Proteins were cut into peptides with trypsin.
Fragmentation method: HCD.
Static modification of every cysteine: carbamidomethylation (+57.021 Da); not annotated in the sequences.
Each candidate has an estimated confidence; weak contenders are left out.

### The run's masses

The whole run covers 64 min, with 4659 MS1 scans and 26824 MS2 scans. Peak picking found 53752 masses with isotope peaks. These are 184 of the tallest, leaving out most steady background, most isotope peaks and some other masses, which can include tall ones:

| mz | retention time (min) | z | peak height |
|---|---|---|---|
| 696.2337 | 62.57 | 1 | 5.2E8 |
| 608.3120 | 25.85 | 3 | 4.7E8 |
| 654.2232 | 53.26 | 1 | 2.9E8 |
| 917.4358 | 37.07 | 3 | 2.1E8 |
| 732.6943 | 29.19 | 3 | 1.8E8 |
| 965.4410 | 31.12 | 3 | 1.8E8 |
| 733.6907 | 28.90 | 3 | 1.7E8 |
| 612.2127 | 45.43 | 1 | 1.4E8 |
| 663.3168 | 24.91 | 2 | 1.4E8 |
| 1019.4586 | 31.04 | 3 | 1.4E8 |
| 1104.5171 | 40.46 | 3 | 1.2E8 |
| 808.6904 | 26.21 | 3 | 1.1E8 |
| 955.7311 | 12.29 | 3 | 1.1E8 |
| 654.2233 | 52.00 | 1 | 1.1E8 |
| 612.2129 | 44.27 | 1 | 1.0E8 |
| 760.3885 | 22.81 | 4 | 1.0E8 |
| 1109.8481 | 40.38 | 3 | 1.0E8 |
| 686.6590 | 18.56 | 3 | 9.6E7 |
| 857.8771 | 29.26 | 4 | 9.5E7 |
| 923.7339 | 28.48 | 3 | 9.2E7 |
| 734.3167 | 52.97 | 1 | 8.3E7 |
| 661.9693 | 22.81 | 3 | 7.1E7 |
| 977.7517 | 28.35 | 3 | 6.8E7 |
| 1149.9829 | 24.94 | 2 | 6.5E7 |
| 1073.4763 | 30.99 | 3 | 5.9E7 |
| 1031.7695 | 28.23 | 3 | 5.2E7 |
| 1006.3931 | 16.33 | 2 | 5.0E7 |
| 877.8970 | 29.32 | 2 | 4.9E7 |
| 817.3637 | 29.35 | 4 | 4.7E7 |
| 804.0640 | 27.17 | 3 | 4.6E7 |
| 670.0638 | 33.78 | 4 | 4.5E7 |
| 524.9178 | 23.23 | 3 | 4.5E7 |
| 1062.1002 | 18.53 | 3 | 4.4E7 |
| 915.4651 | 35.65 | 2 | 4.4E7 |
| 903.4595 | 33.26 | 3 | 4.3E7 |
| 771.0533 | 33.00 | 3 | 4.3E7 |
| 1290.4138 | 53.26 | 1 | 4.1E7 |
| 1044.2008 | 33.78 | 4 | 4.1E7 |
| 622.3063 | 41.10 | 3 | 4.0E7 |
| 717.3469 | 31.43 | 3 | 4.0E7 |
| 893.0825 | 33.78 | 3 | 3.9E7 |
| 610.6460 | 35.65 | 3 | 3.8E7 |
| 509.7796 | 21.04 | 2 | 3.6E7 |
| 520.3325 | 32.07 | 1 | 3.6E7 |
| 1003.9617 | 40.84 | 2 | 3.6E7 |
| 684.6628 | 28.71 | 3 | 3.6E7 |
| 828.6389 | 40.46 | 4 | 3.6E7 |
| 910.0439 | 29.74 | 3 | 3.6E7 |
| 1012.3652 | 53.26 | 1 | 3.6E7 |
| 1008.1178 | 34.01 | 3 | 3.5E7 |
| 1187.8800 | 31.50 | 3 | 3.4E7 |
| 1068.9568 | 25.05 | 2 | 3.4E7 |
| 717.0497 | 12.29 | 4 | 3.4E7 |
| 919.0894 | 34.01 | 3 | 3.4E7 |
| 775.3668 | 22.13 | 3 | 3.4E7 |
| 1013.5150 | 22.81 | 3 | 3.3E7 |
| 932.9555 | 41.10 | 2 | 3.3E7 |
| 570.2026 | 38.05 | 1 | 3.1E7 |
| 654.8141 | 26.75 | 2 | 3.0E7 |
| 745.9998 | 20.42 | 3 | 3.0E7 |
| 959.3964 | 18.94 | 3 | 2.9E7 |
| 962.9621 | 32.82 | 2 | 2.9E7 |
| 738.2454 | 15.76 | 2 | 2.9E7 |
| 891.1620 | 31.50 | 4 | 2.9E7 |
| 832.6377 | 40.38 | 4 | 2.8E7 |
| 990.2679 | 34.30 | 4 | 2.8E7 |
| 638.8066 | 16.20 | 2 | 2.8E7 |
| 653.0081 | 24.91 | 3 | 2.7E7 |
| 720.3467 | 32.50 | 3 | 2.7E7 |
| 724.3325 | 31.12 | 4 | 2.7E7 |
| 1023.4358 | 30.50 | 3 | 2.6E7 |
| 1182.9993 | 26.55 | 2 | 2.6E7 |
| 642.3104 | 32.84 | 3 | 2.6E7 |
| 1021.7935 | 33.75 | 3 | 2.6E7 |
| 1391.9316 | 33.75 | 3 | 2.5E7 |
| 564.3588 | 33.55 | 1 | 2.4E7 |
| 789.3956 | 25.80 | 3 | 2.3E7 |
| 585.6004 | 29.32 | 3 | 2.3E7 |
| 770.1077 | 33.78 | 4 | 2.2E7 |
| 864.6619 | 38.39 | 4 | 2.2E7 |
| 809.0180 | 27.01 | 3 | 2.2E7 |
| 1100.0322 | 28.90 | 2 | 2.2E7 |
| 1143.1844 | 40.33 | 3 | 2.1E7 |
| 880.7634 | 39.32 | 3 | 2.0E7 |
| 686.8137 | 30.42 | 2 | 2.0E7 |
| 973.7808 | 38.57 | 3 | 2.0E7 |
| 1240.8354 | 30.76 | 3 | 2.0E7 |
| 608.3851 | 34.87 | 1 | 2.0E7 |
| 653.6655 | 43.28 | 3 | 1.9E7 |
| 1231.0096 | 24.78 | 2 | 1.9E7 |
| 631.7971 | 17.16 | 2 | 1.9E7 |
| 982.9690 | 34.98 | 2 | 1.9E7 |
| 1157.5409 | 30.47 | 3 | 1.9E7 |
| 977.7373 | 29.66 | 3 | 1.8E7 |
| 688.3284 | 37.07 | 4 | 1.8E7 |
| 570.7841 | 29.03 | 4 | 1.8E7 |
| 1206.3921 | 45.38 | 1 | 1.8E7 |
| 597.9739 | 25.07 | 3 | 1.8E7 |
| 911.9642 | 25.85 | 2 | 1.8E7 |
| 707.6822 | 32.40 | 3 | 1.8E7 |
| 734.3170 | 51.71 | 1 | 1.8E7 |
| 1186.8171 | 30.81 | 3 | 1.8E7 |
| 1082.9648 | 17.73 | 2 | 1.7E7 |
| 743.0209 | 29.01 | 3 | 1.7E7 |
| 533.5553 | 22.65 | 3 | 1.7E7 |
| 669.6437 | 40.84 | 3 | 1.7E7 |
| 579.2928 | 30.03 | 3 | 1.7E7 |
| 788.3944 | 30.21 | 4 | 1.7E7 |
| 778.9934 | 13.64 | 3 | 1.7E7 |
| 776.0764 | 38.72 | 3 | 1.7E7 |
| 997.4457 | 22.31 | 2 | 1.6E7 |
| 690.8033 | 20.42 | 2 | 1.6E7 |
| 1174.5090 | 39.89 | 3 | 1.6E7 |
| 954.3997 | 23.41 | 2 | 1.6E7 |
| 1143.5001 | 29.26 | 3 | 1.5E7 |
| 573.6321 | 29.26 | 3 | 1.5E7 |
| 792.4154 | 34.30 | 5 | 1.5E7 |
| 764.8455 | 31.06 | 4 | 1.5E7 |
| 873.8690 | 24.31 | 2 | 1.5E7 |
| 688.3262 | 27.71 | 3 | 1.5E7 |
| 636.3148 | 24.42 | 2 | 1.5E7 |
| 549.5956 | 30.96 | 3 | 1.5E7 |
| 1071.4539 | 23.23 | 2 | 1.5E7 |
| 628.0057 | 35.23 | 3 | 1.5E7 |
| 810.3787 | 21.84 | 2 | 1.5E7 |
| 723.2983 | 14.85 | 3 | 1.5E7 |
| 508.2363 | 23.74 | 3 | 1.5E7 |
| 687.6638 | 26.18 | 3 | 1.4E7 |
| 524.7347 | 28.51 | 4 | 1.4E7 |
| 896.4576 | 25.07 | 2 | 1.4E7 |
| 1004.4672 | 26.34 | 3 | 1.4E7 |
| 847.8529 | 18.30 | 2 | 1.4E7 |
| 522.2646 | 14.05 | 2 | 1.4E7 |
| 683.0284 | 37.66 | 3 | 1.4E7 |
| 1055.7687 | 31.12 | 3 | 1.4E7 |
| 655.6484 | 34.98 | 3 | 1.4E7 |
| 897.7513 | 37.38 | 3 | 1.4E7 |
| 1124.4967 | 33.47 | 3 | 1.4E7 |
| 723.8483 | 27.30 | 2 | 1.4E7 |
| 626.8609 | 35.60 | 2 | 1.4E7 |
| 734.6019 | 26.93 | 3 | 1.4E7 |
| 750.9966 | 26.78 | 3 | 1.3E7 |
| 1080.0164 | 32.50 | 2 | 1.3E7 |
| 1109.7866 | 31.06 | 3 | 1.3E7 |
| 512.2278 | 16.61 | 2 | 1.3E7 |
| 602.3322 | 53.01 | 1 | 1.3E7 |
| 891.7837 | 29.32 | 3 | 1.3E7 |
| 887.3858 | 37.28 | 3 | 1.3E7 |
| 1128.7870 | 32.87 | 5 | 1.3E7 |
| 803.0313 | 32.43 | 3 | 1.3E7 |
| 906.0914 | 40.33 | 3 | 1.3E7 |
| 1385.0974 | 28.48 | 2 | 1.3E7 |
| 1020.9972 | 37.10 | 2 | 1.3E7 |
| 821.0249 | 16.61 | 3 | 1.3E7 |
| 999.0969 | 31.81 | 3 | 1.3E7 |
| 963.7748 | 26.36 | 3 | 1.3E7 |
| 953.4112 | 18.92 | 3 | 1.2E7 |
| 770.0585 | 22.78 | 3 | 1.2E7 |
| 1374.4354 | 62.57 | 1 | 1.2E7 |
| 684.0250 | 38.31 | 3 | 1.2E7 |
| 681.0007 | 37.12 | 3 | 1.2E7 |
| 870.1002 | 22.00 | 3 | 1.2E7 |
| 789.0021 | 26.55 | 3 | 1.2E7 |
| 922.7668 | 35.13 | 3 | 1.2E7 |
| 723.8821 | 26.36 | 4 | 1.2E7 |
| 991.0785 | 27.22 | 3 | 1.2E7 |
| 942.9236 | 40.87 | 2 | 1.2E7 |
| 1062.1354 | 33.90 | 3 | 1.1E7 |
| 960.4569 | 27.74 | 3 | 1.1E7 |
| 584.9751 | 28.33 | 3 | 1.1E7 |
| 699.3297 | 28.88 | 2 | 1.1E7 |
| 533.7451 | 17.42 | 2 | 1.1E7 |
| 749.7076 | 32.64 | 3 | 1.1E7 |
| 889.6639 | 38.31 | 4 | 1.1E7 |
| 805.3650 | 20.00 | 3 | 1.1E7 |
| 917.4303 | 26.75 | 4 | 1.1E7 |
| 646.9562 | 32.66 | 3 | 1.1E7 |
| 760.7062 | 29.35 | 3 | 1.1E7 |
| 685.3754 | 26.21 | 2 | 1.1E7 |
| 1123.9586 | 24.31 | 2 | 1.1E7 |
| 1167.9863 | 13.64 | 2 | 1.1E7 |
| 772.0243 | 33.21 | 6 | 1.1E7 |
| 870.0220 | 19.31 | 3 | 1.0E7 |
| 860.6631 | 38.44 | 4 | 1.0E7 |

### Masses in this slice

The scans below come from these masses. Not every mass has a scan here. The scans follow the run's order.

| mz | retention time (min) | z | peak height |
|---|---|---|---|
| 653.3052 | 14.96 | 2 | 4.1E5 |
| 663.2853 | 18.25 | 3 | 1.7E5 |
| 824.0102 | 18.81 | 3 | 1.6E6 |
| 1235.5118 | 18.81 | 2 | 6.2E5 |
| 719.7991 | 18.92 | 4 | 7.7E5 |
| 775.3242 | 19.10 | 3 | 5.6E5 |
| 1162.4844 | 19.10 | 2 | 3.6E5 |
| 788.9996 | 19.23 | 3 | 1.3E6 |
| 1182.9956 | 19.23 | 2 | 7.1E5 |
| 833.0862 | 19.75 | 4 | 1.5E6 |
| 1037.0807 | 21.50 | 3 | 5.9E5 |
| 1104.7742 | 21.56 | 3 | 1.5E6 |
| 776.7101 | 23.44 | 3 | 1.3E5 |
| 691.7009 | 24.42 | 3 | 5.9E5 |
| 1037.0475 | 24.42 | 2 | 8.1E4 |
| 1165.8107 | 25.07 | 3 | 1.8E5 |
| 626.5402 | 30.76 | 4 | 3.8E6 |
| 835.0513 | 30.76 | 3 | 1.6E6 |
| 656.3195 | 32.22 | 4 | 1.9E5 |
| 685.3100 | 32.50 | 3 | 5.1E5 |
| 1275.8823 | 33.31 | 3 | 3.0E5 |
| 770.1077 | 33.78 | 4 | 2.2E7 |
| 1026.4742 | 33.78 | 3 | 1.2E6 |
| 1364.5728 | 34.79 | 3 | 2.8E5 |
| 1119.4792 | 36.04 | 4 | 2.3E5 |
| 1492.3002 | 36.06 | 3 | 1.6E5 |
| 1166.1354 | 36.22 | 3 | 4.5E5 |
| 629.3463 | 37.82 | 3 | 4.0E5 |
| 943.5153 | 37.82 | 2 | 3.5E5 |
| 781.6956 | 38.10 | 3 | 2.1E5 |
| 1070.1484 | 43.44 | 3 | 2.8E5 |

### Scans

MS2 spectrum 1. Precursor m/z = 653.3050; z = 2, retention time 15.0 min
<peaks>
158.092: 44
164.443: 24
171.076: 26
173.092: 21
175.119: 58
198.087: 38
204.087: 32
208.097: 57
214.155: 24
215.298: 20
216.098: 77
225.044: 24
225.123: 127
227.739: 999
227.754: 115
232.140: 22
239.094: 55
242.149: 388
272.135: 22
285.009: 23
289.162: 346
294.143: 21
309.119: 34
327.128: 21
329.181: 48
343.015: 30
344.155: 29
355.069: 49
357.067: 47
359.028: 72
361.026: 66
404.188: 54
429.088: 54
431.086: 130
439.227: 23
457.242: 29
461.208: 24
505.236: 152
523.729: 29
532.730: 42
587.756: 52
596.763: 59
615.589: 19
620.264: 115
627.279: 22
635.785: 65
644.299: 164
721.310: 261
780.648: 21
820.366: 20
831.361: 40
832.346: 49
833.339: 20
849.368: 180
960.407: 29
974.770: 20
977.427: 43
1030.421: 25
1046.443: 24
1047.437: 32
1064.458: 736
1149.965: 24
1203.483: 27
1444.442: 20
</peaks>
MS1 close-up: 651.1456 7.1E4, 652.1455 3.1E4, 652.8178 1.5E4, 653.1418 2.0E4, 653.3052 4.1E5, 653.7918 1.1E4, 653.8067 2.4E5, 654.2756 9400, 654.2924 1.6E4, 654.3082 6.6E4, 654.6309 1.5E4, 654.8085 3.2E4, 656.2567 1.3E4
Peptide matches:
1) LQSQQTDTDGGR (firm, 99%)
Peak labels: y1 at 175.119, y2 at 232.140, y3 at 289.162, y4 at 404.188, y5 at 505.236, y6 at 620.264, y7 at 721.310, y8 at 849.368, y9 at 977.427, y10 at 1064.458, y10²⁺ at 532.730, y11²⁺ at 596.763, b2 at 242.149, b3 at 329.181, b4 at 457.242, y1-NH3 at 158.092, y3-NH3 at 272.135, y8-H2O at 831.361, y8-NH3 at 832.346, y9-NH3 at 960.407, y10-H2O at 1046.443, y10-NH3 at 1047.437, y10-H2O²⁺ at 523.729, y11-H2O²⁺ at 587.756, b2-NH3 at 225.123, b4-H2O at 439.227, a2 at 214.155, precursor-H2O²⁺ at 644.299, internal QS-H2O at 198.087, internal QS at 216.098, internal QSQ at 344.155

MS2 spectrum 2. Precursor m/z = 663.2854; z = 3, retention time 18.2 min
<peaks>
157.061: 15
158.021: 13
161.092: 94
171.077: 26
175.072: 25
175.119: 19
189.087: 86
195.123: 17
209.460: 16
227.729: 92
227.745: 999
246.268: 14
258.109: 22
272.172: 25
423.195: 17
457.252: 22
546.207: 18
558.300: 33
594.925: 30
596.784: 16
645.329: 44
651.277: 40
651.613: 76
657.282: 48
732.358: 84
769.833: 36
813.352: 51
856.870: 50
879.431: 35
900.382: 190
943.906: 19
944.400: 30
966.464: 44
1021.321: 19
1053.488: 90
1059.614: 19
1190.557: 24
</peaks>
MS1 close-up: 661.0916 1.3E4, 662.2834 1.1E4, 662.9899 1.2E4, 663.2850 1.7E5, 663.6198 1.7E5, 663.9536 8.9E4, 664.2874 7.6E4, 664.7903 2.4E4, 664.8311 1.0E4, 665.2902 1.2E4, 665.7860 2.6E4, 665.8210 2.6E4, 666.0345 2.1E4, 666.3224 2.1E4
Peptide matches:
1) TSSSSCSTHSSFSSTGQPR (firm, 99%)
Peak labels: y1 at 175.119, y2 at 272.172, y4 at 457.252, y5 at 558.300, y6 at 645.329, y7 at 732.358, y8 at 879.431, y9 at 966.464, y10 at 1053.488, y11 at 1190.557, y14²⁺ at 769.833, y15²⁺ at 813.352, y16²⁺ at 856.870, y17²⁺ at 900.382, y18²⁺ at 943.906, b2 at 189.087, b2-H2O at 171.077, b3-H2O at 258.109, b11-H2O²⁺ at 546.207, a2 at 161.092, precursor-H2O³⁺ at 657.282, internal SS-H2O at 157.061, internal SS at 175.072, y18²⁺ M+1 at 944.400

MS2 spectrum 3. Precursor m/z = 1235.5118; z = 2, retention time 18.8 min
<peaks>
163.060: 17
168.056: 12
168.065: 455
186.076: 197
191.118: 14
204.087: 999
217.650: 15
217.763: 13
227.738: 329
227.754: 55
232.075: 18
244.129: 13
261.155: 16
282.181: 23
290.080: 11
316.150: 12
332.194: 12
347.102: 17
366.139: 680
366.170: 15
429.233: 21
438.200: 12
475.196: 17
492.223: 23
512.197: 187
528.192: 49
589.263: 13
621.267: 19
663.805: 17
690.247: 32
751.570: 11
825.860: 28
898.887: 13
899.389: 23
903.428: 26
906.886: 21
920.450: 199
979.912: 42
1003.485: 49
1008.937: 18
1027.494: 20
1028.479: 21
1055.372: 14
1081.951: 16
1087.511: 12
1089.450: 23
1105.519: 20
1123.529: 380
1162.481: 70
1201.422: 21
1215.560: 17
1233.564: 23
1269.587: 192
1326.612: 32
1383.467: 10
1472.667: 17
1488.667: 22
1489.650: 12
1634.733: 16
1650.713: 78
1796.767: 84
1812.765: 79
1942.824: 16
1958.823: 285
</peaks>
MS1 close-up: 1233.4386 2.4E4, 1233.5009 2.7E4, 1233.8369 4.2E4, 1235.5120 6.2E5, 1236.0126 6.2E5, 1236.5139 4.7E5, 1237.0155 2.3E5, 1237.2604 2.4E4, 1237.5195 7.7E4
Peptide matches:
1) LSVECANK carrying about 1550 Da of N-glycan of unsettled composition (good, 90%)
Peak labels: y2 at 261.155, y3 at 332.194, y4 at 492.223, y5 at 621.267, b4 at 429.233, b5 at 589.263, y2-NH3 at 244.129, y4-NH3 at 475.196, b3-H2O at 282.181, oxonium HexNAc-2H2O at 168.065, oxonium HexNAc-H2O at 186.076, oxonium HexNAc at 204.087, oxonium HexHexNAc at 366.139, oxonium HexHexNAcFuc at 512.197, oxonium Hex2HexNAc at 528.192, Y2²⁺ at 663.805, Y4²⁺ at 825.860, Y5²⁺ at 906.886, Y0 at 920.450, Y1 at 1123.529, Y1+Fuc at 1269.587, Y2 at 1326.612, Y2+Fuc at 1472.667, Y3 at 1488.667, Y4 at 1650.713, Y5 at 1812.765, internal CA at 232.075, internal EC at 290.080, internal SVE at 316.150

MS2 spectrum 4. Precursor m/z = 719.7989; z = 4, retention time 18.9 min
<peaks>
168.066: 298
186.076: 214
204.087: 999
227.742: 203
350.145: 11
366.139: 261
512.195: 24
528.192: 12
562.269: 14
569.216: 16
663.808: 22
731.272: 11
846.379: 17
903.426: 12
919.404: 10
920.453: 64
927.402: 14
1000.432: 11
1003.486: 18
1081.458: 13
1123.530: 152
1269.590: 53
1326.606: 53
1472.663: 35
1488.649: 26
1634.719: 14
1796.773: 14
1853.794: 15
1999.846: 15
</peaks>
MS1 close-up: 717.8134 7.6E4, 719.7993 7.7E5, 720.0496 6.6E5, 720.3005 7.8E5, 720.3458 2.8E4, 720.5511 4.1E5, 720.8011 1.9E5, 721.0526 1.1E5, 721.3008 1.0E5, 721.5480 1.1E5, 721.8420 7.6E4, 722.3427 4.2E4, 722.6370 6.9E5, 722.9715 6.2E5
Peptide matches: no reliable match

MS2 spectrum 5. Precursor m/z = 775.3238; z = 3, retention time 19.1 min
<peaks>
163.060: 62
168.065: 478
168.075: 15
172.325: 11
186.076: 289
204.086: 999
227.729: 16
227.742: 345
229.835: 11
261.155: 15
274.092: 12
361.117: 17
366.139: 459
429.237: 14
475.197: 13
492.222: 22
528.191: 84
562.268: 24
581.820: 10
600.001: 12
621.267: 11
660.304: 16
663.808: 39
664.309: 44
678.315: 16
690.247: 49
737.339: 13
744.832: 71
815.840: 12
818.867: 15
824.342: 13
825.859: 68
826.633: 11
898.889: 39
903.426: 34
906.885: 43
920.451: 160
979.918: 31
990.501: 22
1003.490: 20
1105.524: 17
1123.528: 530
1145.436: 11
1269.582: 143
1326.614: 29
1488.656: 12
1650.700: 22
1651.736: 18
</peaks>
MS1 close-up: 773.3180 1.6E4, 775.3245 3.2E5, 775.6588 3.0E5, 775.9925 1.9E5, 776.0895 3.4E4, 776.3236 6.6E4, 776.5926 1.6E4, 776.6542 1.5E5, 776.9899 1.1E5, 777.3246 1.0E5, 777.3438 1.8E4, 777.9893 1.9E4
Peptide matches:
1) LSVECAN(+1403.51)K (good, 90%)
Peak labels: y2 at 261.155, y4 at 492.222, y5 at 621.267, b4 at 429.237, b6 at 660.304, y4-NH3 at 475.197, oxonium HexNAc-2H2O at 168.065, oxonium HexNAc-H2O at 186.076, oxonium HexNAc at 204.086, oxonium HexHexNAc at 366.139, oxonium Hex2HexNAc at 528.191, Y1²⁺ at 562.268, Y2²⁺ at 663.808, Y3²⁺ at 744.832, Y4²⁺ at 825.859, Y5²⁺ at 906.885, Y0 at 920.451, Y1 at 1123.528, Y1+Fuc at 1269.582, Y2 at 1326.614, Y3 at 1488.656, Y4 at 1650.700, internal ECA at 361.117, Y2²⁺ M+1 at 664.309

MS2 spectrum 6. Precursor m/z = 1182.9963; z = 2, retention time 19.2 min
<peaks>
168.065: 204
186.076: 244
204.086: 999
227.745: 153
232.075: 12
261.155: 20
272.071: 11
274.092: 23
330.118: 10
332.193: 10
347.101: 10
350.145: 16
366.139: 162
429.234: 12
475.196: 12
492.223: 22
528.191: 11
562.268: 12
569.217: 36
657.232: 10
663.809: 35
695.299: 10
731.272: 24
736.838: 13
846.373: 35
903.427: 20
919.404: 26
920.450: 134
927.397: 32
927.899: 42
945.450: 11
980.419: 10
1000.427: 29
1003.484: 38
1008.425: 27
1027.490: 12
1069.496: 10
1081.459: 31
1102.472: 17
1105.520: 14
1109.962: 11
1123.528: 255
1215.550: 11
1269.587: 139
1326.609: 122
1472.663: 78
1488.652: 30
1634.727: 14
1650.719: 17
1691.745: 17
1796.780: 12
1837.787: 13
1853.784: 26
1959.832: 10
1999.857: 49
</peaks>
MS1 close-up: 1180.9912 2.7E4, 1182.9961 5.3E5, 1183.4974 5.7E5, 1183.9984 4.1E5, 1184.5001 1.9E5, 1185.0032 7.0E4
Peptide matches:
1) LSVECAN(+1444.53)K (good, 90%)
Peak labels: y2 at 261.155, y3 at 332.193, y4 at 492.223, b4 at 429.234, y4-NH3 at 475.196, oxonium HexNAc-2H2O at 168.065, oxonium HexNAc-H2O at 186.076, oxonium HexNAc at 204.086, oxonium HexHexNAc at 366.139, oxonium Hex2HexNAc at 528.191, Y1²⁺ at 562.268, Y2²⁺ at 663.809, Y2+Fuc²⁺ at 736.838, Y0 at 920.450, Y1 at 1123.528, Y1+Fuc at 1269.587, Y2 at 1326.609, Y2+Fuc at 1472.663, Y3 at 1488.652, Y4 at 1650.719, internal CA at 232.075

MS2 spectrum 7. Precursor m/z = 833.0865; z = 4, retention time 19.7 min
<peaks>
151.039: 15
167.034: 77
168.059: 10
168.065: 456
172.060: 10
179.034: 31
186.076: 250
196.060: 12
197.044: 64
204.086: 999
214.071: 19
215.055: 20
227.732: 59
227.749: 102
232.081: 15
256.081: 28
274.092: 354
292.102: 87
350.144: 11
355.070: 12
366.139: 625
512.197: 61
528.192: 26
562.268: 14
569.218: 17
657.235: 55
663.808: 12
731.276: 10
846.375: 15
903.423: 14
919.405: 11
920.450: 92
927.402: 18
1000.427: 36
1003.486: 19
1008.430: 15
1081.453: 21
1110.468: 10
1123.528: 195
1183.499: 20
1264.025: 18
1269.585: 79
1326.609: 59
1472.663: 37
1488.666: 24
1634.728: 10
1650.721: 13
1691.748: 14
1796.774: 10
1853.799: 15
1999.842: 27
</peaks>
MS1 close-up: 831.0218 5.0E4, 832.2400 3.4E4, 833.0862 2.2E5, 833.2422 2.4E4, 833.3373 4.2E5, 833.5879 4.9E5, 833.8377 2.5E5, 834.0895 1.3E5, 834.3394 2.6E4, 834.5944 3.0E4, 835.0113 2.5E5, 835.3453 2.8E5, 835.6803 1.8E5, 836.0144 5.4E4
Peptide matches: unknown

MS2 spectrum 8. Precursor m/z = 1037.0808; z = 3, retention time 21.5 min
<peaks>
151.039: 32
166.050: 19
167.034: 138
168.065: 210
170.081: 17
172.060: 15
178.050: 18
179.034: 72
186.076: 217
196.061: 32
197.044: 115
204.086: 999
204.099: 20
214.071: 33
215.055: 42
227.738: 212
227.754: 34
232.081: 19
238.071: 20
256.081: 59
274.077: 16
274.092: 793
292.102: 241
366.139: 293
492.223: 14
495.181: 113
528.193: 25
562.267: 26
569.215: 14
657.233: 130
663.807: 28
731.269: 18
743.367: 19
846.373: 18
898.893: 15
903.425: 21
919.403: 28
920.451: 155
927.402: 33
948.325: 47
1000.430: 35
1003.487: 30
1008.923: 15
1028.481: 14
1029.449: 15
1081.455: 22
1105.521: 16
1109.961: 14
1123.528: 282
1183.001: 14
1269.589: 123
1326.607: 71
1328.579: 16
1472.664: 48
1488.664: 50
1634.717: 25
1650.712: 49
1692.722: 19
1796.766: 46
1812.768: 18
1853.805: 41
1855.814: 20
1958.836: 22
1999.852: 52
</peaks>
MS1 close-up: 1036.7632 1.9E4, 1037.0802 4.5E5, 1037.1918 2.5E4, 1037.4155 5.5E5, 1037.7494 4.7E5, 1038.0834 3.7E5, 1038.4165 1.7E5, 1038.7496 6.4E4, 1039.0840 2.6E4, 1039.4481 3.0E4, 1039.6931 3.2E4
Peptide matches: no reliable match

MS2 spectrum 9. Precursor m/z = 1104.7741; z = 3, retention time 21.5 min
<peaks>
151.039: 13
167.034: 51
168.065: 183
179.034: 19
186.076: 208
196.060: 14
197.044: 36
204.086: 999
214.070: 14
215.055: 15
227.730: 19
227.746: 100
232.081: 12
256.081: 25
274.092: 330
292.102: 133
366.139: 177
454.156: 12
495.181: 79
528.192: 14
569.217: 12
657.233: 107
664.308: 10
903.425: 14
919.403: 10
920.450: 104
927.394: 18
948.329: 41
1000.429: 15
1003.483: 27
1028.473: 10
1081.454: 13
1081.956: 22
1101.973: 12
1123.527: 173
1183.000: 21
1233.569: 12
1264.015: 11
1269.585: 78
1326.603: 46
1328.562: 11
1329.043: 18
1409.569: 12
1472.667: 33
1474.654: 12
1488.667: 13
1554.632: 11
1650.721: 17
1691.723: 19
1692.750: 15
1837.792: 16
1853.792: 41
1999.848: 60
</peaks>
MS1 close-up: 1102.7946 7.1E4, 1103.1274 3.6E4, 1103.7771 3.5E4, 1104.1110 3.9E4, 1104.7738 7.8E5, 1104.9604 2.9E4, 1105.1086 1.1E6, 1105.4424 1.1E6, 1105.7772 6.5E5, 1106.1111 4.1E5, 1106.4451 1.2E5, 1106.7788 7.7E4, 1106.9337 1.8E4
Peptide matches: unknown

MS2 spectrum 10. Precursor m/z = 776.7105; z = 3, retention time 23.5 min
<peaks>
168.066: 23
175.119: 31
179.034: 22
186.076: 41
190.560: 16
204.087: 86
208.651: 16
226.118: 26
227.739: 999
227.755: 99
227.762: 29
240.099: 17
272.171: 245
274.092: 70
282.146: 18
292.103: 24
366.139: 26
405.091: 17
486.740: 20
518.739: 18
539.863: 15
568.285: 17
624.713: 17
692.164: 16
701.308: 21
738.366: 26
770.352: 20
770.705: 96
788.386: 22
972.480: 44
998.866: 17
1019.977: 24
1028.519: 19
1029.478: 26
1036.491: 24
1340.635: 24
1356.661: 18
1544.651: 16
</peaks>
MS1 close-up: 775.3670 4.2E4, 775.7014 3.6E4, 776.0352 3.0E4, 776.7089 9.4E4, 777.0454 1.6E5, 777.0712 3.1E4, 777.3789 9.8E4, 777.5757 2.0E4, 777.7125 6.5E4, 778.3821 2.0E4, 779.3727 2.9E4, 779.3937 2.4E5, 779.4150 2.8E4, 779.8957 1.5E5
Peptide matches:
1) QQTSSRPQASVGEPSSSGLGDPR (tentative, 60%)
Peak labels: y1 at 175.119, y2 at 272.171, y8 at 788.386, y10 at 972.480, y10²⁺ at 486.740, y21²⁺ at 1036.491, b13 at 1356.661, b2-NH3 at 240.099, b21-H2O²⁺ at 1019.977, precursor-H2O³⁺ at 770.705

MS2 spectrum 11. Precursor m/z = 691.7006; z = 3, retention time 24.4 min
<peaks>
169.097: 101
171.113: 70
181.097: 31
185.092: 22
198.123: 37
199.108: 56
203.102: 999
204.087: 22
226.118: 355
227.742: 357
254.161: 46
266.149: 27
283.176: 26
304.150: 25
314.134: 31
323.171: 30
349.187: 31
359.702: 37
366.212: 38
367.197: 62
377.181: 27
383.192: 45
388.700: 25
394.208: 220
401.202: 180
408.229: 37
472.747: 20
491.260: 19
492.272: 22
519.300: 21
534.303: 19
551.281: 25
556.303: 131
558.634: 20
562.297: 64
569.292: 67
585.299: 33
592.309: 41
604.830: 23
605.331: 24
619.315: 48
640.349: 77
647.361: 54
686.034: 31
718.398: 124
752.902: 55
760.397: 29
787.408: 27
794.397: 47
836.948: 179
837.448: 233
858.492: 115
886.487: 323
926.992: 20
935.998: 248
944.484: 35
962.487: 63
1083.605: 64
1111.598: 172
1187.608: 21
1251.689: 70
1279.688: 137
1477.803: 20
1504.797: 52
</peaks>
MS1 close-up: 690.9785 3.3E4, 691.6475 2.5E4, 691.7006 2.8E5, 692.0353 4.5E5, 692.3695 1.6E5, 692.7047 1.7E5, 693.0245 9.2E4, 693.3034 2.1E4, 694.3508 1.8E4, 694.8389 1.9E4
Peptide matches:
1) RPPPAQAPAPQPAPQPAPTPS (firm, 99%)
Peak labels: y2 at 203.102, y3 at 304.150, y4 at 401.202, y6 at 569.292, y8 at 794.397, y10 at 962.487, y12 at 1187.608, b2 at 254.161, b5 at 519.300, b6 at 647.361, b7 at 718.398, b7²⁺ at 359.702, b8²⁺ at 408.229, b9 at 886.487, b10²⁺ at 492.272, b11 at 1111.598, b11²⁺ at 556.303, b12²⁺ at 604.830, b13 at 1279.688, b13²⁺ at 640.349, b15 at 1504.797, b15²⁺ at 752.902, b17²⁺ at 836.948, b19²⁺ at 935.998, y2-H2O at 185.092, y4-H2O at 383.192, y6-H2O at 551.281, y10-H2O at 944.484, b19-H2O²⁺ at 926.992, a9 at 858.492, a11 at 1083.605, a13 at 1251.689, internal PA at 169.097, internal PT-CO at 171.113, internal PT-H2O at 181.097, internal PQ-CO at 198.123, internal PT at 199.108, internal PQ at 226.118, internal PPA at 266.149, internal PQP at 323.171, internal PAPT at 367.197, internal PPAQ at 394.208, internal PPPAQ at 491.260, internal PPPAQA at 562.297, internal PQPAPT at 592.309, internal PQPAPQ at 619.315, b12²⁺ M+1 at 605.331, b17²⁺ M+1 at 837.448

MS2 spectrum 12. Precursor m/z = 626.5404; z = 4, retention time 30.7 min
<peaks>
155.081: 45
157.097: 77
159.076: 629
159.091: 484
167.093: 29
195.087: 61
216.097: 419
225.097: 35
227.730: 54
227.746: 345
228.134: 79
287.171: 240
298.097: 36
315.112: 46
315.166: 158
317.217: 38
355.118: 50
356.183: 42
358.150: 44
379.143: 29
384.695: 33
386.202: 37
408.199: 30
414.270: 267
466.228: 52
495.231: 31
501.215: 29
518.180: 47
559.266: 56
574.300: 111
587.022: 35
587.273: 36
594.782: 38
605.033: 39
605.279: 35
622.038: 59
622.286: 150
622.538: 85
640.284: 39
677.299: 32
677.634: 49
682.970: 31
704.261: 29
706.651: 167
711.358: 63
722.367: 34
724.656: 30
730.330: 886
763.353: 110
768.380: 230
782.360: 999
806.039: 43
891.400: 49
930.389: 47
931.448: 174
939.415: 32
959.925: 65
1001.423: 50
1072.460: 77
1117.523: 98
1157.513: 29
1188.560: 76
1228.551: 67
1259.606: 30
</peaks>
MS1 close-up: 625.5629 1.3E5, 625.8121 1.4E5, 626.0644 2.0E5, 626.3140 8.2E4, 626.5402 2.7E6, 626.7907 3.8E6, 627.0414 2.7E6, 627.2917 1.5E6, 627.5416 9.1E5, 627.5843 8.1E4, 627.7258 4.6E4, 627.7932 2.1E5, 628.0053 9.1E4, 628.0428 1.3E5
Peptide matches:
1) SAGVAAQHSQCFAAWYGHCPGLK (firm, 99%)
Peak labels: y3 at 317.217, y4 at 414.270, y5 at 574.300, y6 at 711.358, y6²⁺ at 356.183, y7 at 768.380, y7²⁺ at 384.695, y8 at 931.448, y8²⁺ at 466.228, y9 at 1117.523, y9²⁺ at 559.266, y10 at 1188.560, y10²⁺ at 594.782, y11 at 1259.606, y15²⁺ at 891.400, y16²⁺ at 959.925, y16³⁺ at 640.284, y17³⁺ at 682.970, y18³⁺ at 706.651, y19³⁺ at 730.330, y20³⁺ at 763.353, y21³⁺ at 782.360, y21⁴⁺ at 587.022, y22³⁺ at 806.039, b2 at 159.076, b3 at 216.097, b4 at 315.166, b5 at 386.202, a4 at 287.171, precursor-H2O⁴⁺ at 622.038, precursor-NH3⁴⁺ at 622.286, internal PG at 155.081, internal GV at 157.097, internal GH-CO at 167.093, internal GH at 195.087, internal HS at 225.097, internal AGV at 228.134, internal HC at 298.097, internal CPG at 315.112, internal GHC at 355.118, internal YGH at 358.150, internal CFA at 379.143, internal AAQH at 408.199, internal YGHC at 518.180, immonium W at 159.091, y21⁴⁺ M+1 at 587.273, precursor-NH3⁴⁺ M+1 at 622.538

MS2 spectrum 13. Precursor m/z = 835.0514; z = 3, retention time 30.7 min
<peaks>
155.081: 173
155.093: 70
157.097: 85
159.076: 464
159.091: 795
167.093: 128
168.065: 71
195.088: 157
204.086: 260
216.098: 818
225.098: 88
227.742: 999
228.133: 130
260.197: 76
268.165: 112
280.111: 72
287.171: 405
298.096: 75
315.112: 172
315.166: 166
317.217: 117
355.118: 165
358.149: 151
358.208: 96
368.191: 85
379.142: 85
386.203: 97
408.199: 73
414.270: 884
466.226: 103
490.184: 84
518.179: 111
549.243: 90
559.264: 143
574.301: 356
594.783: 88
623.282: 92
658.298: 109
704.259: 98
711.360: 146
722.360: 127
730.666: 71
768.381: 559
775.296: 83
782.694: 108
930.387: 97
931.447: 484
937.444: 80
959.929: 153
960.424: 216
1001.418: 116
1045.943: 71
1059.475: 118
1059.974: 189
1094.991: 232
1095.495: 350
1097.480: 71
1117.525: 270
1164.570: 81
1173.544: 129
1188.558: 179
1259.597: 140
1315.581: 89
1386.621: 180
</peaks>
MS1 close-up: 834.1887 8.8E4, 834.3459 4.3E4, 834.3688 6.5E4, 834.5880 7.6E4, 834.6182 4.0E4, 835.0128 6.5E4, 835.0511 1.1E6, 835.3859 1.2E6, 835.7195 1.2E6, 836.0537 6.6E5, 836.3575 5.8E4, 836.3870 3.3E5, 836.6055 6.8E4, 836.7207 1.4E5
The same neutral mass as scan 12, in a different charge state and at about the same time. Shared peaks include scan 12's y8, y8²⁺, y9, y9²⁺, y10, y10²⁺, y11 and y16²⁺.
Peptide matches:
1) SAGVAAQHSQCFAAWYGHCPGLK (firm, 99%)
Peak labels: y2 at 260.197, y3 at 317.217, y4 at 414.270, y5 at 574.301, y6 at 711.360, y7 at 768.381, y8 at 931.447, y8²⁺ at 466.226, y9 at 1117.525, y9²⁺ at 559.264, y10 at 1188.558, y10²⁺ at 594.783, y11 at 1259.597, y16²⁺ at 959.929, y18²⁺ at 1059.475, y19²⁺ at 1094.991, b2 at 159.076, b3 at 216.098, b4 at 315.166, b5 at 386.203, b8 at 722.360, b10 at 937.444, b11 at 1097.480, b11²⁺ at 549.243, b13 at 1315.581, b13²⁺ at 658.298, b14 at 1386.621, b5-H2O at 368.191, a4 at 287.171, a5 at 358.208, internal PG at 155.081, internal GV at 157.097, internal GH-CO at 167.093, internal GH at 195.088, internal HS at 225.098, internal AGV at 228.133, internal PGL at 268.165, internal HC at 298.096, internal CPG at 315.112, internal GHC at 355.118, internal YGH at 358.149, internal CFA at 379.142, internal AAQH at 408.199, internal YGHC at 518.179, immonium W at 159.091, y16²⁺ M+1 at 960.424, y18²⁺ M+1 at 1059.974, y19²⁺ M+1 at 1095.495

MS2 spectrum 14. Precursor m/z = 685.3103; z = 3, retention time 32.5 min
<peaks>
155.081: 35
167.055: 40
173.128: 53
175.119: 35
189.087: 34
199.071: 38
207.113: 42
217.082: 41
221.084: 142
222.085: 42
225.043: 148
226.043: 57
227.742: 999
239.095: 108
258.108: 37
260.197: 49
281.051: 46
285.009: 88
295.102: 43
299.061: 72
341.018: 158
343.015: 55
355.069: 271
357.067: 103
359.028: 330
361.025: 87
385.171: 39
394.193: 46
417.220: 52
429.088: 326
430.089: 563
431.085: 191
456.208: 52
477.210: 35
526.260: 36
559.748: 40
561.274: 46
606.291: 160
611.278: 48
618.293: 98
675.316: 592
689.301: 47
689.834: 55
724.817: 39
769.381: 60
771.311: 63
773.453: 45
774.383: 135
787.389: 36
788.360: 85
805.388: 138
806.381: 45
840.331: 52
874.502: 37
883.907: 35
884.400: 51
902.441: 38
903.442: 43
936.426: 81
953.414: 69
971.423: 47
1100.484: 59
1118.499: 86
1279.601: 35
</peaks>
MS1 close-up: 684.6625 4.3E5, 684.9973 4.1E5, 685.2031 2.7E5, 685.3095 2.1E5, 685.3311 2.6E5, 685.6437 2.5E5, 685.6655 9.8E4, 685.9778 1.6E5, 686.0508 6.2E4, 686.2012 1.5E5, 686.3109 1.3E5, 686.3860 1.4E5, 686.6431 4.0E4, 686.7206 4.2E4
Peptide matches:
1) ISSAHDCISFMQAGCELK (firm, 99%)
Peak labels: y2 at 260.197, y5 at 606.291, y7 at 805.388, y8 at 936.426, b6 at 611.278, b7 at 771.311, b8 at 884.400, b9 at 971.423, b10 at 1118.499, b10²⁺ at 559.748, b12²⁺ at 689.301, b13²⁺ at 724.817, y7-NH3 at 788.360, y7-H2O²⁺ at 394.193, b9-H2O at 953.414, b9-H2O²⁺ at 477.210, b10-H2O at 1100.484, a2 at 173.128
Looks chimeric with: QTTAAAAATFSEQVGGGSGGAGR (3+), giving y1 at 175.119, y5 at 417.220, y7 at 561.274, y8 at 618.293, y9 at 675.316, y10 at 774.383, b9 at 787.389, y11 at 902.441

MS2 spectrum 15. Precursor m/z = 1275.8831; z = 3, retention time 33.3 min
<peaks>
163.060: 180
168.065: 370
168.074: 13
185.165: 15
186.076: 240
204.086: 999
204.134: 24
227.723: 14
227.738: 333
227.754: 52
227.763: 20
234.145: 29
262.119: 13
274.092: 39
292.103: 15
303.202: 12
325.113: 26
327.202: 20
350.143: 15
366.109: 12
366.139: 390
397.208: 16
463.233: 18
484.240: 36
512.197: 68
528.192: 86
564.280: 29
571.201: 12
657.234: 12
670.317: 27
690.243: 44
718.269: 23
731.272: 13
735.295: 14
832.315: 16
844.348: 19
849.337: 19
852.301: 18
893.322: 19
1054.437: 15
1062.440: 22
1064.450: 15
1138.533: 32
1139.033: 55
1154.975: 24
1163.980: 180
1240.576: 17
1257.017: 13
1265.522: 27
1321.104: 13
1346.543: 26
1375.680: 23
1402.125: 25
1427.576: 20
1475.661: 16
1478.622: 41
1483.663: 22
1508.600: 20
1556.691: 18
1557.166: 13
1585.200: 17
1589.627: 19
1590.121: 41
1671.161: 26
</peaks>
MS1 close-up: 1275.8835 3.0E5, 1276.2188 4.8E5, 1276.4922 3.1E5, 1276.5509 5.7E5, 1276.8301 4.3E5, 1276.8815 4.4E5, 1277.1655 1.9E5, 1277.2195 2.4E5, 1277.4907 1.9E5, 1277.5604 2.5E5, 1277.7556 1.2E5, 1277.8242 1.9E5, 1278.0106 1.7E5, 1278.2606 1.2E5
Peptide matches:
1) VINFYAGANQSMNVTCVGK plus an N-glycan near 1753 Da; its composition is open (good, 90%)
Peak labels: y2 at 204.134, y3 at 303.202, y4 at 463.233, y5 at 564.280, b3 at 327.202, a2 at 185.165, oxonium HexNAc-2H2O at 168.065, oxonium HexNAc-H2O at 186.076, oxonium HexNAc at 204.086, oxonium HexHexNAc at 366.139, oxonium HexHexNAcFuc at 512.197, oxonium Hex2HexNAc at 528.192, Y1²⁺ at 1138.533, Y3²⁺ at 1321.104, Y4²⁺ at 1402.125, internal NF at 262.119, Y1²⁺ M+1 at 1139.033

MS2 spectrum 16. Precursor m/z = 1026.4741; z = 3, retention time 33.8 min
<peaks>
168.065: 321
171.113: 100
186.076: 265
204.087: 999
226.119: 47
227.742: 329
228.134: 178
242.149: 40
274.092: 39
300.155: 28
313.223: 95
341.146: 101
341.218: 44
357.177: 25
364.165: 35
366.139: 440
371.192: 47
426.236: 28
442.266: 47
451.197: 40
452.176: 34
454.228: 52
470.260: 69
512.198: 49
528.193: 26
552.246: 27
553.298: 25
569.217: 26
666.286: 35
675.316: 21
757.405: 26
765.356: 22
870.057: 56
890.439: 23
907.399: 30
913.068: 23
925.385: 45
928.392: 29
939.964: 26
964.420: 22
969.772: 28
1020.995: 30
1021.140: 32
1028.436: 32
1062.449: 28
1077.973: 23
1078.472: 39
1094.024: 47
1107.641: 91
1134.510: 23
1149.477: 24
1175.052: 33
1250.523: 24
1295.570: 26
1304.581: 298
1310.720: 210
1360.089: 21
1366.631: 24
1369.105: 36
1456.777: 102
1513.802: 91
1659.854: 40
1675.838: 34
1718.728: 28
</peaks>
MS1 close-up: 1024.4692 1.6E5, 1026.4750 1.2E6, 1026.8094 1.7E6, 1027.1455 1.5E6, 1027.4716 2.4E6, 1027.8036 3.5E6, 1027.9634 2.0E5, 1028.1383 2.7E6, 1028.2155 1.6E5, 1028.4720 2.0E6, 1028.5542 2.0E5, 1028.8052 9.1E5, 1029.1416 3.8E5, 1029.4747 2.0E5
Peptide matches:
1) VAGLEPQDLVEAHGTFYTSHCVNTSCGK (firm, 99%)
Peak labels: y3 at 364.165, y4 at 451.197, y5 at 552.246, y6 at 666.286, y7 at 765.356, y8 at 925.385, y9 at 1062.449, y10 at 1149.477, y11 at 1250.523, y15 at 1718.728, y16²⁺ at 928.392, y18²⁺ at 1028.436, y19²⁺ at 1077.973, y20²⁺ at 1134.510, y23²⁺ at 1304.581, y24²⁺ at 1369.105, y26³⁺ at 969.772, b2 at 171.113, b3 at 228.134, b4 at 341.218, b5 at 470.260, y23-H2O²⁺ at 1295.570, y24-H2O²⁺ at 1360.089, a4 at 313.223, a5 at 442.266, internal AGL at 242.149, internal GLE at 300.155, internal PQD at 341.146, internal QDL at 357.177, internal AGLE at 371.192, internal PQDL at 454.228, internal PQDLV at 553.298, y19²⁺ M+1 at 1078.472

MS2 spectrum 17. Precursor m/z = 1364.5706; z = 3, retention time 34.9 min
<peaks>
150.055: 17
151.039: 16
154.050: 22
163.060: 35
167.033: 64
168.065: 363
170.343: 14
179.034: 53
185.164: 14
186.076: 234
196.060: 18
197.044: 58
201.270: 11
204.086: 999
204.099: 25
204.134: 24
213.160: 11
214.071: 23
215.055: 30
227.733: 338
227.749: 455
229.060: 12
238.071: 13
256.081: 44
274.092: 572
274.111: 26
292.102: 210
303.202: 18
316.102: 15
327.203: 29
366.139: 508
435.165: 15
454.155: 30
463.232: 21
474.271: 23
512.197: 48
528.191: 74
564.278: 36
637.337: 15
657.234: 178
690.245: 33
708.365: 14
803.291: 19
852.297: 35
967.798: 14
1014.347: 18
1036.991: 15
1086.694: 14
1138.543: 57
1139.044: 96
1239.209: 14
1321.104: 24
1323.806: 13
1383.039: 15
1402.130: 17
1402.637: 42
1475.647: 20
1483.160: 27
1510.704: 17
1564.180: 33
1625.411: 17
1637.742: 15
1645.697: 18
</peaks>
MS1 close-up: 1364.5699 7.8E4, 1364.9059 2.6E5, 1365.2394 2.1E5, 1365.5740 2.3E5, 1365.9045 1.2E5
Peptide matches:
1) VINFYAGANQSMNVTCVGK with an N-glycan of composition HexNAc3Hex6Fuc1NeuAc1 (+2018.708 Da); the site is not settled (good, 90%)
Peak labels: y2 at 204.134, y3 at 303.202, y4 at 463.232, y5 at 564.278, b2 at 213.160, b3 at 327.203, b4 at 474.271, b5 at 637.337, b6 at 708.365, a2 at 185.164, oxonium HexNAc-2H2O at 168.065, oxonium HexNAc-H2O at 186.076, oxonium HexNAc at 204.086, oxonium NeuAc-H2O at 274.092, oxonium NeuAc at 292.102, oxonium HexHexNAc at 366.139, oxonium HexHexNAcFuc at 512.197, oxonium Hex2HexNAc at 528.191, oxonium HexHexNAcNeuAc at 657.234, Y0²⁺ at 1036.991, Y1²⁺ at 1138.543, Y3²⁺ at 1321.104, Y4²⁺ at 1402.130, Y5²⁺ at 1483.160, Y1²⁺ M+1 at 1139.044, Y4²⁺ M+1 at 1402.637

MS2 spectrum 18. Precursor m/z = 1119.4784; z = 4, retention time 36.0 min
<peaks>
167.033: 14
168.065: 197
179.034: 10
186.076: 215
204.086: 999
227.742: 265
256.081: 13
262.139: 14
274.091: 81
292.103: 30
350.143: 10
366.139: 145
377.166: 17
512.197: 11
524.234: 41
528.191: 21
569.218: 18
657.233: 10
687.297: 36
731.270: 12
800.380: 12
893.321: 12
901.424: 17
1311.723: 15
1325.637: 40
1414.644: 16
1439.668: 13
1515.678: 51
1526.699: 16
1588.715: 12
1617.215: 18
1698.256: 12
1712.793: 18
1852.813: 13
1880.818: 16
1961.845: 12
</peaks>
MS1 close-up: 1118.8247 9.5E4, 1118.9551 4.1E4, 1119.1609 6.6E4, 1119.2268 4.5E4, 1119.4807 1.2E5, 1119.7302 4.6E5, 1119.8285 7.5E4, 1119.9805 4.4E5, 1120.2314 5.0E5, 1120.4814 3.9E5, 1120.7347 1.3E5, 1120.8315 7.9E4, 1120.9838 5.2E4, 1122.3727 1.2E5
Peptide matches:
1) VDQNDNTSLQWSNPAQQTLYFDDK plus an N-glycan near 1648 Da; its composition is open (good, 90%)
Peak labels: y2 at 262.139, y3 at 377.166, y4 at 524.234, y5 at 687.297, y6 at 800.380, y7 at 901.424, y11 at 1325.637, y12 at 1439.668, y13 at 1526.699, y14 at 1712.793, oxonium HexNAc-2H2O at 168.065, oxonium HexNAc-H2O at 186.076, oxonium HexNAc at 204.086, oxonium HexHexNAc at 366.139, oxonium HexHexNAcFuc at 512.197, oxonium Hex2HexNAc at 528.191, Y1²⁺ at 1515.678, Y1+Fuc²⁺ at 1588.715, Y2²⁺ at 1617.215, Y3²⁺ at 1698.256

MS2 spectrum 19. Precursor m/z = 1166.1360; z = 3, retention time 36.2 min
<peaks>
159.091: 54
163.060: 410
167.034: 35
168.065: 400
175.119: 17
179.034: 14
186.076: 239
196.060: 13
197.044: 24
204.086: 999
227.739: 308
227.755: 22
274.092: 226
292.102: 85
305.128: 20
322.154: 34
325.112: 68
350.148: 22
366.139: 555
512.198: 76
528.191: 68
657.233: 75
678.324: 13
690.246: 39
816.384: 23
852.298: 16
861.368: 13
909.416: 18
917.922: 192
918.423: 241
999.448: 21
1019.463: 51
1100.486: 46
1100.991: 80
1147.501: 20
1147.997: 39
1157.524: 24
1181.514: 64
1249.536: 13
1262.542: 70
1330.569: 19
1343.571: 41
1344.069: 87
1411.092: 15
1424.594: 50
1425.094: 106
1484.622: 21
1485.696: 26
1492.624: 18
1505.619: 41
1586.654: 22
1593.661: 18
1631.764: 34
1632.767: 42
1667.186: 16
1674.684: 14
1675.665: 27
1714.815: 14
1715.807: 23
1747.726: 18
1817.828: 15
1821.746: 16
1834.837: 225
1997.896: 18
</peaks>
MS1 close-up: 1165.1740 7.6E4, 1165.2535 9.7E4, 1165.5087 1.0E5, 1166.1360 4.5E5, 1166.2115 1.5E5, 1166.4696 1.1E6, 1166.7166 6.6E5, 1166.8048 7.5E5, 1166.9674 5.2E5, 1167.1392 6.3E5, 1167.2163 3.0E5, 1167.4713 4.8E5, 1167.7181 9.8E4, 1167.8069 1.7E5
Peptide matches:
1) WYSAGLASNSSWFR, glycosylated (about 1865 Da of glycan, composition uncertain) (good, 90%)
Peak labels: y1 at 175.119, b2 at 350.148, b6 at 678.324, b10-H2O at 1019.463, a2 at 322.154, oxonium HexNAc-2H2O at 168.065, oxonium HexNAc-H2O at 186.076, oxonium HexNAc at 204.086, oxonium HexHexNAc at 366.139, oxonium Hex2HexNAc at 528.191, Y0²⁺ at 816.384, Y1²⁺ at 917.922, Y3²⁺ at 1100.486, Y4²⁺ at 1181.514, Y5²⁺ at 1262.542, Y0 at 1631.764, Y1 at 1834.837, immonium W at 159.091, Y1²⁺ M+1 at 918.423, Y3²⁺ M+1 at 1100.991, Y0 M+1 at 1632.767

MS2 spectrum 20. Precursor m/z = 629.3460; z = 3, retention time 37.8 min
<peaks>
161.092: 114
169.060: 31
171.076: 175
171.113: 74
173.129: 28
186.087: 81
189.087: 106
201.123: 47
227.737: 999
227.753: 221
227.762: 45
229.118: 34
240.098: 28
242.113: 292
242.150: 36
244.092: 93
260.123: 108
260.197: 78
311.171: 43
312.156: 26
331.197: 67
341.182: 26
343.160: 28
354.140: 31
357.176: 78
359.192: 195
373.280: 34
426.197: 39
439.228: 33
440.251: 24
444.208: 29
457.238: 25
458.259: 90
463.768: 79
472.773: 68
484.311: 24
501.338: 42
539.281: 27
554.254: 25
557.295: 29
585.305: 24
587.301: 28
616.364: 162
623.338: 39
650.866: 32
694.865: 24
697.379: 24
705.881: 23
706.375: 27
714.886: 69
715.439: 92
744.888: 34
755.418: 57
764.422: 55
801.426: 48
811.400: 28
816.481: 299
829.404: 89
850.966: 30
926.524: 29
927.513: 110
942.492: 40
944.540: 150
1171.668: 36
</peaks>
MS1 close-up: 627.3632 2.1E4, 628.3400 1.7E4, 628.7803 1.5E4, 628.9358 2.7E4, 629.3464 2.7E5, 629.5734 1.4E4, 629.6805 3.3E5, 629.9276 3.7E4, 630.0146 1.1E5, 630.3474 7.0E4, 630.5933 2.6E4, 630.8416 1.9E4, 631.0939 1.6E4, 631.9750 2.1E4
Peptide matches:
1) STAVVEQGGIQTVDQLIK (firm, 99%)
Peak labels: y2 at 260.197, y3 at 373.280, y4 at 501.338, y5 at 616.364, y6 at 715.439, y7 at 816.481, y8 at 944.540, y8²⁺ at 472.773, y11 at 1171.668, y13²⁺ at 714.886, y14²⁺ at 764.422, b2 at 189.087, b3 at 260.123, b4 at 359.192, b5 at 458.259, b6 at 587.301, b9 at 829.404, b10 at 942.492, y4-NH3 at 484.311, y8-H2O at 926.524, y8-NH3 at 927.513, y8-H2O²⁺ at 463.768, y13-H2O²⁺ at 705.881, y13-NH3²⁺ at 706.375, y14-H2O²⁺ at 755.418, b2-H2O at 171.076, b3-H2O at 242.113, b4-H2O at 341.182, b5-H2O at 440.251, b9-H2O at 811.400, a2 at 161.092, a4 at 331.197, precursor-H2O³⁺ at 623.338, internal AV at 171.113, internal TV-CO at 173.129, internal QG at 186.087, internal TV at 201.123, internal VE at 229.118, internal IQ at 242.150, internal DQ at 244.092, internal VDQ at 343.160, internal VEQ at 357.176, internal QTVD at 444.208

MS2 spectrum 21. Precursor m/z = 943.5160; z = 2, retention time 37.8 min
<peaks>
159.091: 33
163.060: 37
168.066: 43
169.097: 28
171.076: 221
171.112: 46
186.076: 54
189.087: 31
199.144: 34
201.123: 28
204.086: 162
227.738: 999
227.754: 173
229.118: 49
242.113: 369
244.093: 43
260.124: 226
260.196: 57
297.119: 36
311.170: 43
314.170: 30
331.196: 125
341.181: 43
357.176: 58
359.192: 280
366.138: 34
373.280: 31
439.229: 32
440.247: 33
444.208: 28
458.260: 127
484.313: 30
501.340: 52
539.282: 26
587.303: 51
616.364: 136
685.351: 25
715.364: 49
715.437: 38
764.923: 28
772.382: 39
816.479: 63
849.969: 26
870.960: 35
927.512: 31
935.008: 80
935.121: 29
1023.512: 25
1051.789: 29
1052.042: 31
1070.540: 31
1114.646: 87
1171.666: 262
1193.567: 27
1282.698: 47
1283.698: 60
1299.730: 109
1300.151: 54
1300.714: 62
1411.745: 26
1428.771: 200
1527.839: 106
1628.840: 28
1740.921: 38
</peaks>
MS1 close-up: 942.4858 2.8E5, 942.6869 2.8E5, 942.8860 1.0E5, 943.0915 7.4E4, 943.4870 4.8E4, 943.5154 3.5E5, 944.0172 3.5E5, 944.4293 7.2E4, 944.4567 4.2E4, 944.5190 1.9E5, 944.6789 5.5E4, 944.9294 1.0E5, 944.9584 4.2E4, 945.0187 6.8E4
Same neutral mass as scan 20, in a different charge state and at about the same time. Shared peaks include scan 20's b6, y2, y3, y4, y5, y6, y7 and y11.
Peptide matches:
1) STAVVEQGGIQTVDQLIK (firm, 99%)
Peak labels: y2 at 260.196, y3 at 373.280, y4 at 501.340, y5 at 616.364, y6 at 715.437, y7 at 816.479, y10 at 1114.646, y11 at 1171.666, y12 at 1299.730, y13 at 1428.771, y14 at 1527.839, b2 at 189.087, b3 at 260.124, b4 at 359.192, b5 at 458.260, b6 at 587.303, b7 at 715.364, b8 at 772.382, b11 at 1070.540, y4-NH3 at 484.313, y8-NH3 at 927.512, y12-NH3 at 1282.698, y13-NH3 at 1411.745, b2-H2O at 171.076, b3-H2O at 242.113, b4-H2O at 341.181, b5-H2O at 440.247, a4 at 331.196, precursor-NH3²⁺ at 935.008, internal AV at 171.112, internal VV at 199.144, internal TV at 201.123, internal VE at 229.118, internal DQ at 244.093, internal VEQ at 357.176, internal QTVD at 444.208, y12-NH3 M+1 at 1283.698

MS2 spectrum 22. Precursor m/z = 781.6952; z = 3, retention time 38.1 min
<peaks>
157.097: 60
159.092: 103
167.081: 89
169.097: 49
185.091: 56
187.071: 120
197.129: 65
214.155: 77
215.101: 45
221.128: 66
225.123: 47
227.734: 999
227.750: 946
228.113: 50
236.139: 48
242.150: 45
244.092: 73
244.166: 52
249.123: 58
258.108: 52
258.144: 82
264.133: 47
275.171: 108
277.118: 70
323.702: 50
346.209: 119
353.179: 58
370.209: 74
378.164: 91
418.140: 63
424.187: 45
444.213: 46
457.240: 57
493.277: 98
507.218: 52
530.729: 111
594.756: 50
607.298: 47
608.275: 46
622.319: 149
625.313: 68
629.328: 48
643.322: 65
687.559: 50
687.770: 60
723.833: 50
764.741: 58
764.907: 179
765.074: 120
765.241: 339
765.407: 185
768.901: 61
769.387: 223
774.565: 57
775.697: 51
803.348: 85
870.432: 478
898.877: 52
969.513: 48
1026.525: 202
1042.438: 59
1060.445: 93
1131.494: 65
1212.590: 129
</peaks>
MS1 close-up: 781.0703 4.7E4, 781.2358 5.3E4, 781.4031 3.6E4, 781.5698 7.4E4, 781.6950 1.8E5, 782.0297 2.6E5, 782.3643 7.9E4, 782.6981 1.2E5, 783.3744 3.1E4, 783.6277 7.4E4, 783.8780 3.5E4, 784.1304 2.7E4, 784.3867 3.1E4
Peptide matches:
1) QLQSWCQEAGEGVTFEFAQK (firm, 99%)
Peak labels: y2 at 275.171, y3 at 346.209, y4 at 493.277, y5 at 622.319, y6 at 769.387, y7 at 870.432, y8 at 969.513, y9 at 1026.525, y11 at 1212.590, b2 at 242.150, b3 at 370.209, b4 at 457.240, b5 at 643.322, b6 at 803.348, b8 at 1060.445, b9 at 1131.494, y2-NH3 at 258.144, b2-NH3 at 225.123, b3-NH3 at 353.179, b5-H2O at 625.313, b8-H2O at 1042.438, a2 at 214.155, precursor-H2O³⁺ at 775.697, internal GEG at 244.092, internal EAG at 258.108, internal TFE at 378.164, internal CQE at 418.140, internal FEF at 424.187, immonium W at 159.092

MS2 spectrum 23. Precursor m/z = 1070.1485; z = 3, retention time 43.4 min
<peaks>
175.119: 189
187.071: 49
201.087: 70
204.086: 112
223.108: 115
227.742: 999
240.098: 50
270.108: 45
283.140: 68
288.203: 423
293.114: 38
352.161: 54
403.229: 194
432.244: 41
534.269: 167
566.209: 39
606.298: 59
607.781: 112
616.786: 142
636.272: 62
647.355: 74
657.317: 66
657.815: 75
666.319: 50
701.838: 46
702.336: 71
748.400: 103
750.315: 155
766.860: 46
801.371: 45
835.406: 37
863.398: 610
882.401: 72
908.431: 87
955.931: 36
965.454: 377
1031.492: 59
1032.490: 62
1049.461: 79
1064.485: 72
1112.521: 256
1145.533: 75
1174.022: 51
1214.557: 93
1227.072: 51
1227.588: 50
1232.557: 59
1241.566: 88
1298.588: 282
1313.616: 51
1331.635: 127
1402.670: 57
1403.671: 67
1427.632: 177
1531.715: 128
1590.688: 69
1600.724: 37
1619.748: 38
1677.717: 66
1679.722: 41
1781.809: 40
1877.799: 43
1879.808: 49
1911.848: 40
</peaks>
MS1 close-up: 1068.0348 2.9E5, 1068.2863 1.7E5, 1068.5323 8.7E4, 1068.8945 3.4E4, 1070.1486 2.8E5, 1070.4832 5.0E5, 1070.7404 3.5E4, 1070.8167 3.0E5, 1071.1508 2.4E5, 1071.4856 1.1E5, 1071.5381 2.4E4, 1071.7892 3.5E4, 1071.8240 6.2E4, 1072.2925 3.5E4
Peptide matches:
1) (+42.01)-TNPSGHNLPANSVAESYEGEFGCTLMDLR (firm, 99%)
Peak labels: y1 at 175.119, y2 at 288.203, y3 at 403.229, y4 at 534.269, y5 at 647.355, y6 at 748.400, y7 at 908.431, y8 at 965.454, y9 at 1112.521, y10 at 1241.566, y11 at 1298.588, y12 at 1427.632, y13 at 1590.688, y14 at 1677.717, y16 at 1877.799, b6 at 636.272, b7 at 750.315, b8 at 863.398, b10 at 1031.492, b11 at 1145.533, b12 at 1232.557, b12²⁺ at 616.786, b13 at 1331.635, b13²⁺ at 666.319, b14 at 1402.670, b14²⁺ at 701.838, b15 at 1531.715, b17 at 1781.809, b18²⁺ at 955.931, b2-H2O at 240.098, b12-H2O at 1214.557, b12-H2O²⁺ at 607.781, b13-H2O at 1313.616, b13-H2O²⁺ at 657.317, b16-H2O at 1600.724, b16-NH3²⁺ at 801.371, b17-H2O²⁺ at 882.401, a8 at 835.406, internal EG at 187.071, internal AE at 201.087, internal PAN at 283.140, internal YE at 293.114, internal PSGHNL at 606.298, b13-H2O²⁺ M+1 at 657.815, b14²⁺ M+1 at 702.336, b10 M+1 at 1032.490, b14 M+1 at 1403.671

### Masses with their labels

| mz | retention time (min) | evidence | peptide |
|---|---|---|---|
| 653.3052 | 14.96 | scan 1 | LQSQQTDTDGGR |
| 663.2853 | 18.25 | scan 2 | TSSSSCSTHSSFSSTGQPR |
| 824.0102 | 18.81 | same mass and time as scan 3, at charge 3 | LSVECANK with an N-glycan of about 1550 Da, composition not settled |
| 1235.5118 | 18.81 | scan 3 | LSVECANK plus an N-glycan near 1550 Da; its composition is open |
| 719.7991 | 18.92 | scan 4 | not assigned |
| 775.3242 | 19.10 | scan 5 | LSVECAN(+1403.51)K |
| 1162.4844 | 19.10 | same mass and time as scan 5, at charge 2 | LSVECAN(+1403.51)K |
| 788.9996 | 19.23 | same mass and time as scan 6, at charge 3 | LSVECAN(+1444.53)K |
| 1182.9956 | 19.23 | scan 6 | LSVECAN(+1444.53)K |
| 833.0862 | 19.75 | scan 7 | not assigned |
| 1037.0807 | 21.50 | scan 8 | not assigned |
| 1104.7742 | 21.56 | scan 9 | not assigned |
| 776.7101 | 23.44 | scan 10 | QQTSSRPQASVGEPSSSGLGDPR (uncertain) |
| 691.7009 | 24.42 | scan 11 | RPPPAQAPAPQPAPQPAPTPS |
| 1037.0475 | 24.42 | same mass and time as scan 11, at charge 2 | RPPPAQAPAPQPAPQPAPTPS |
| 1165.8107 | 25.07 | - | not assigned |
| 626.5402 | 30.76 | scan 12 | SAGVAAQHSQCFAAWYGHCPGLK |
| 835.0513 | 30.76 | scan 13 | SAGVAAQHSQCFAAWYGHCPGLK |
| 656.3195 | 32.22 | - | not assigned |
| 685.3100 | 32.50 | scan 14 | ISSAHDCISFMQAGCELK |
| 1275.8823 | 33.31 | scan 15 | VINFYAGANQSMNVTCVGK carrying about 1753 Da of N-glycan of unsettled composition |
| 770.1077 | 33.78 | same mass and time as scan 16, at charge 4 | VAGLEPQDLVEAHGTFYTSHCVNTSCGK |
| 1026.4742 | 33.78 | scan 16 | VAGLEPQDLVEAHGTFYTSHCVNTSCGK |
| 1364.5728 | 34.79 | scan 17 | VINFYAGANQSMNVTCVGK, carrying an N-glycan of composition HexNAc3Hex6Fuc1NeuAc1 (+2018.708 Da) at an undetermined site |
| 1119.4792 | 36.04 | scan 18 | VDQNDNTSLQWSNPAQQTLYFDDK, glycosylated (about 1648 Da of glycan, composition uncertain) |
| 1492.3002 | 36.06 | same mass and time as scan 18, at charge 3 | VDQNDNTSLQWSNPAQQTLYFDDK, glycosylated (about 1648 Da of glycan, composition uncertain) |
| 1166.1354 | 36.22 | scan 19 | WYSAGLASNSSWFR with an N-glycan of about 1865 Da, composition not settled |
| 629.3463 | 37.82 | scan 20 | STAVVEQGGIQTVDQLIK |
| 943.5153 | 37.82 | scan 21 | STAVVEQGGIQTVDQLIK |
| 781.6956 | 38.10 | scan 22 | QLQSWCQEAGEGVTFEFAQK |
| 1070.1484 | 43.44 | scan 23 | (+42.01)-TNPSGHNLPANSVAESYEGEFGCTLMDLR |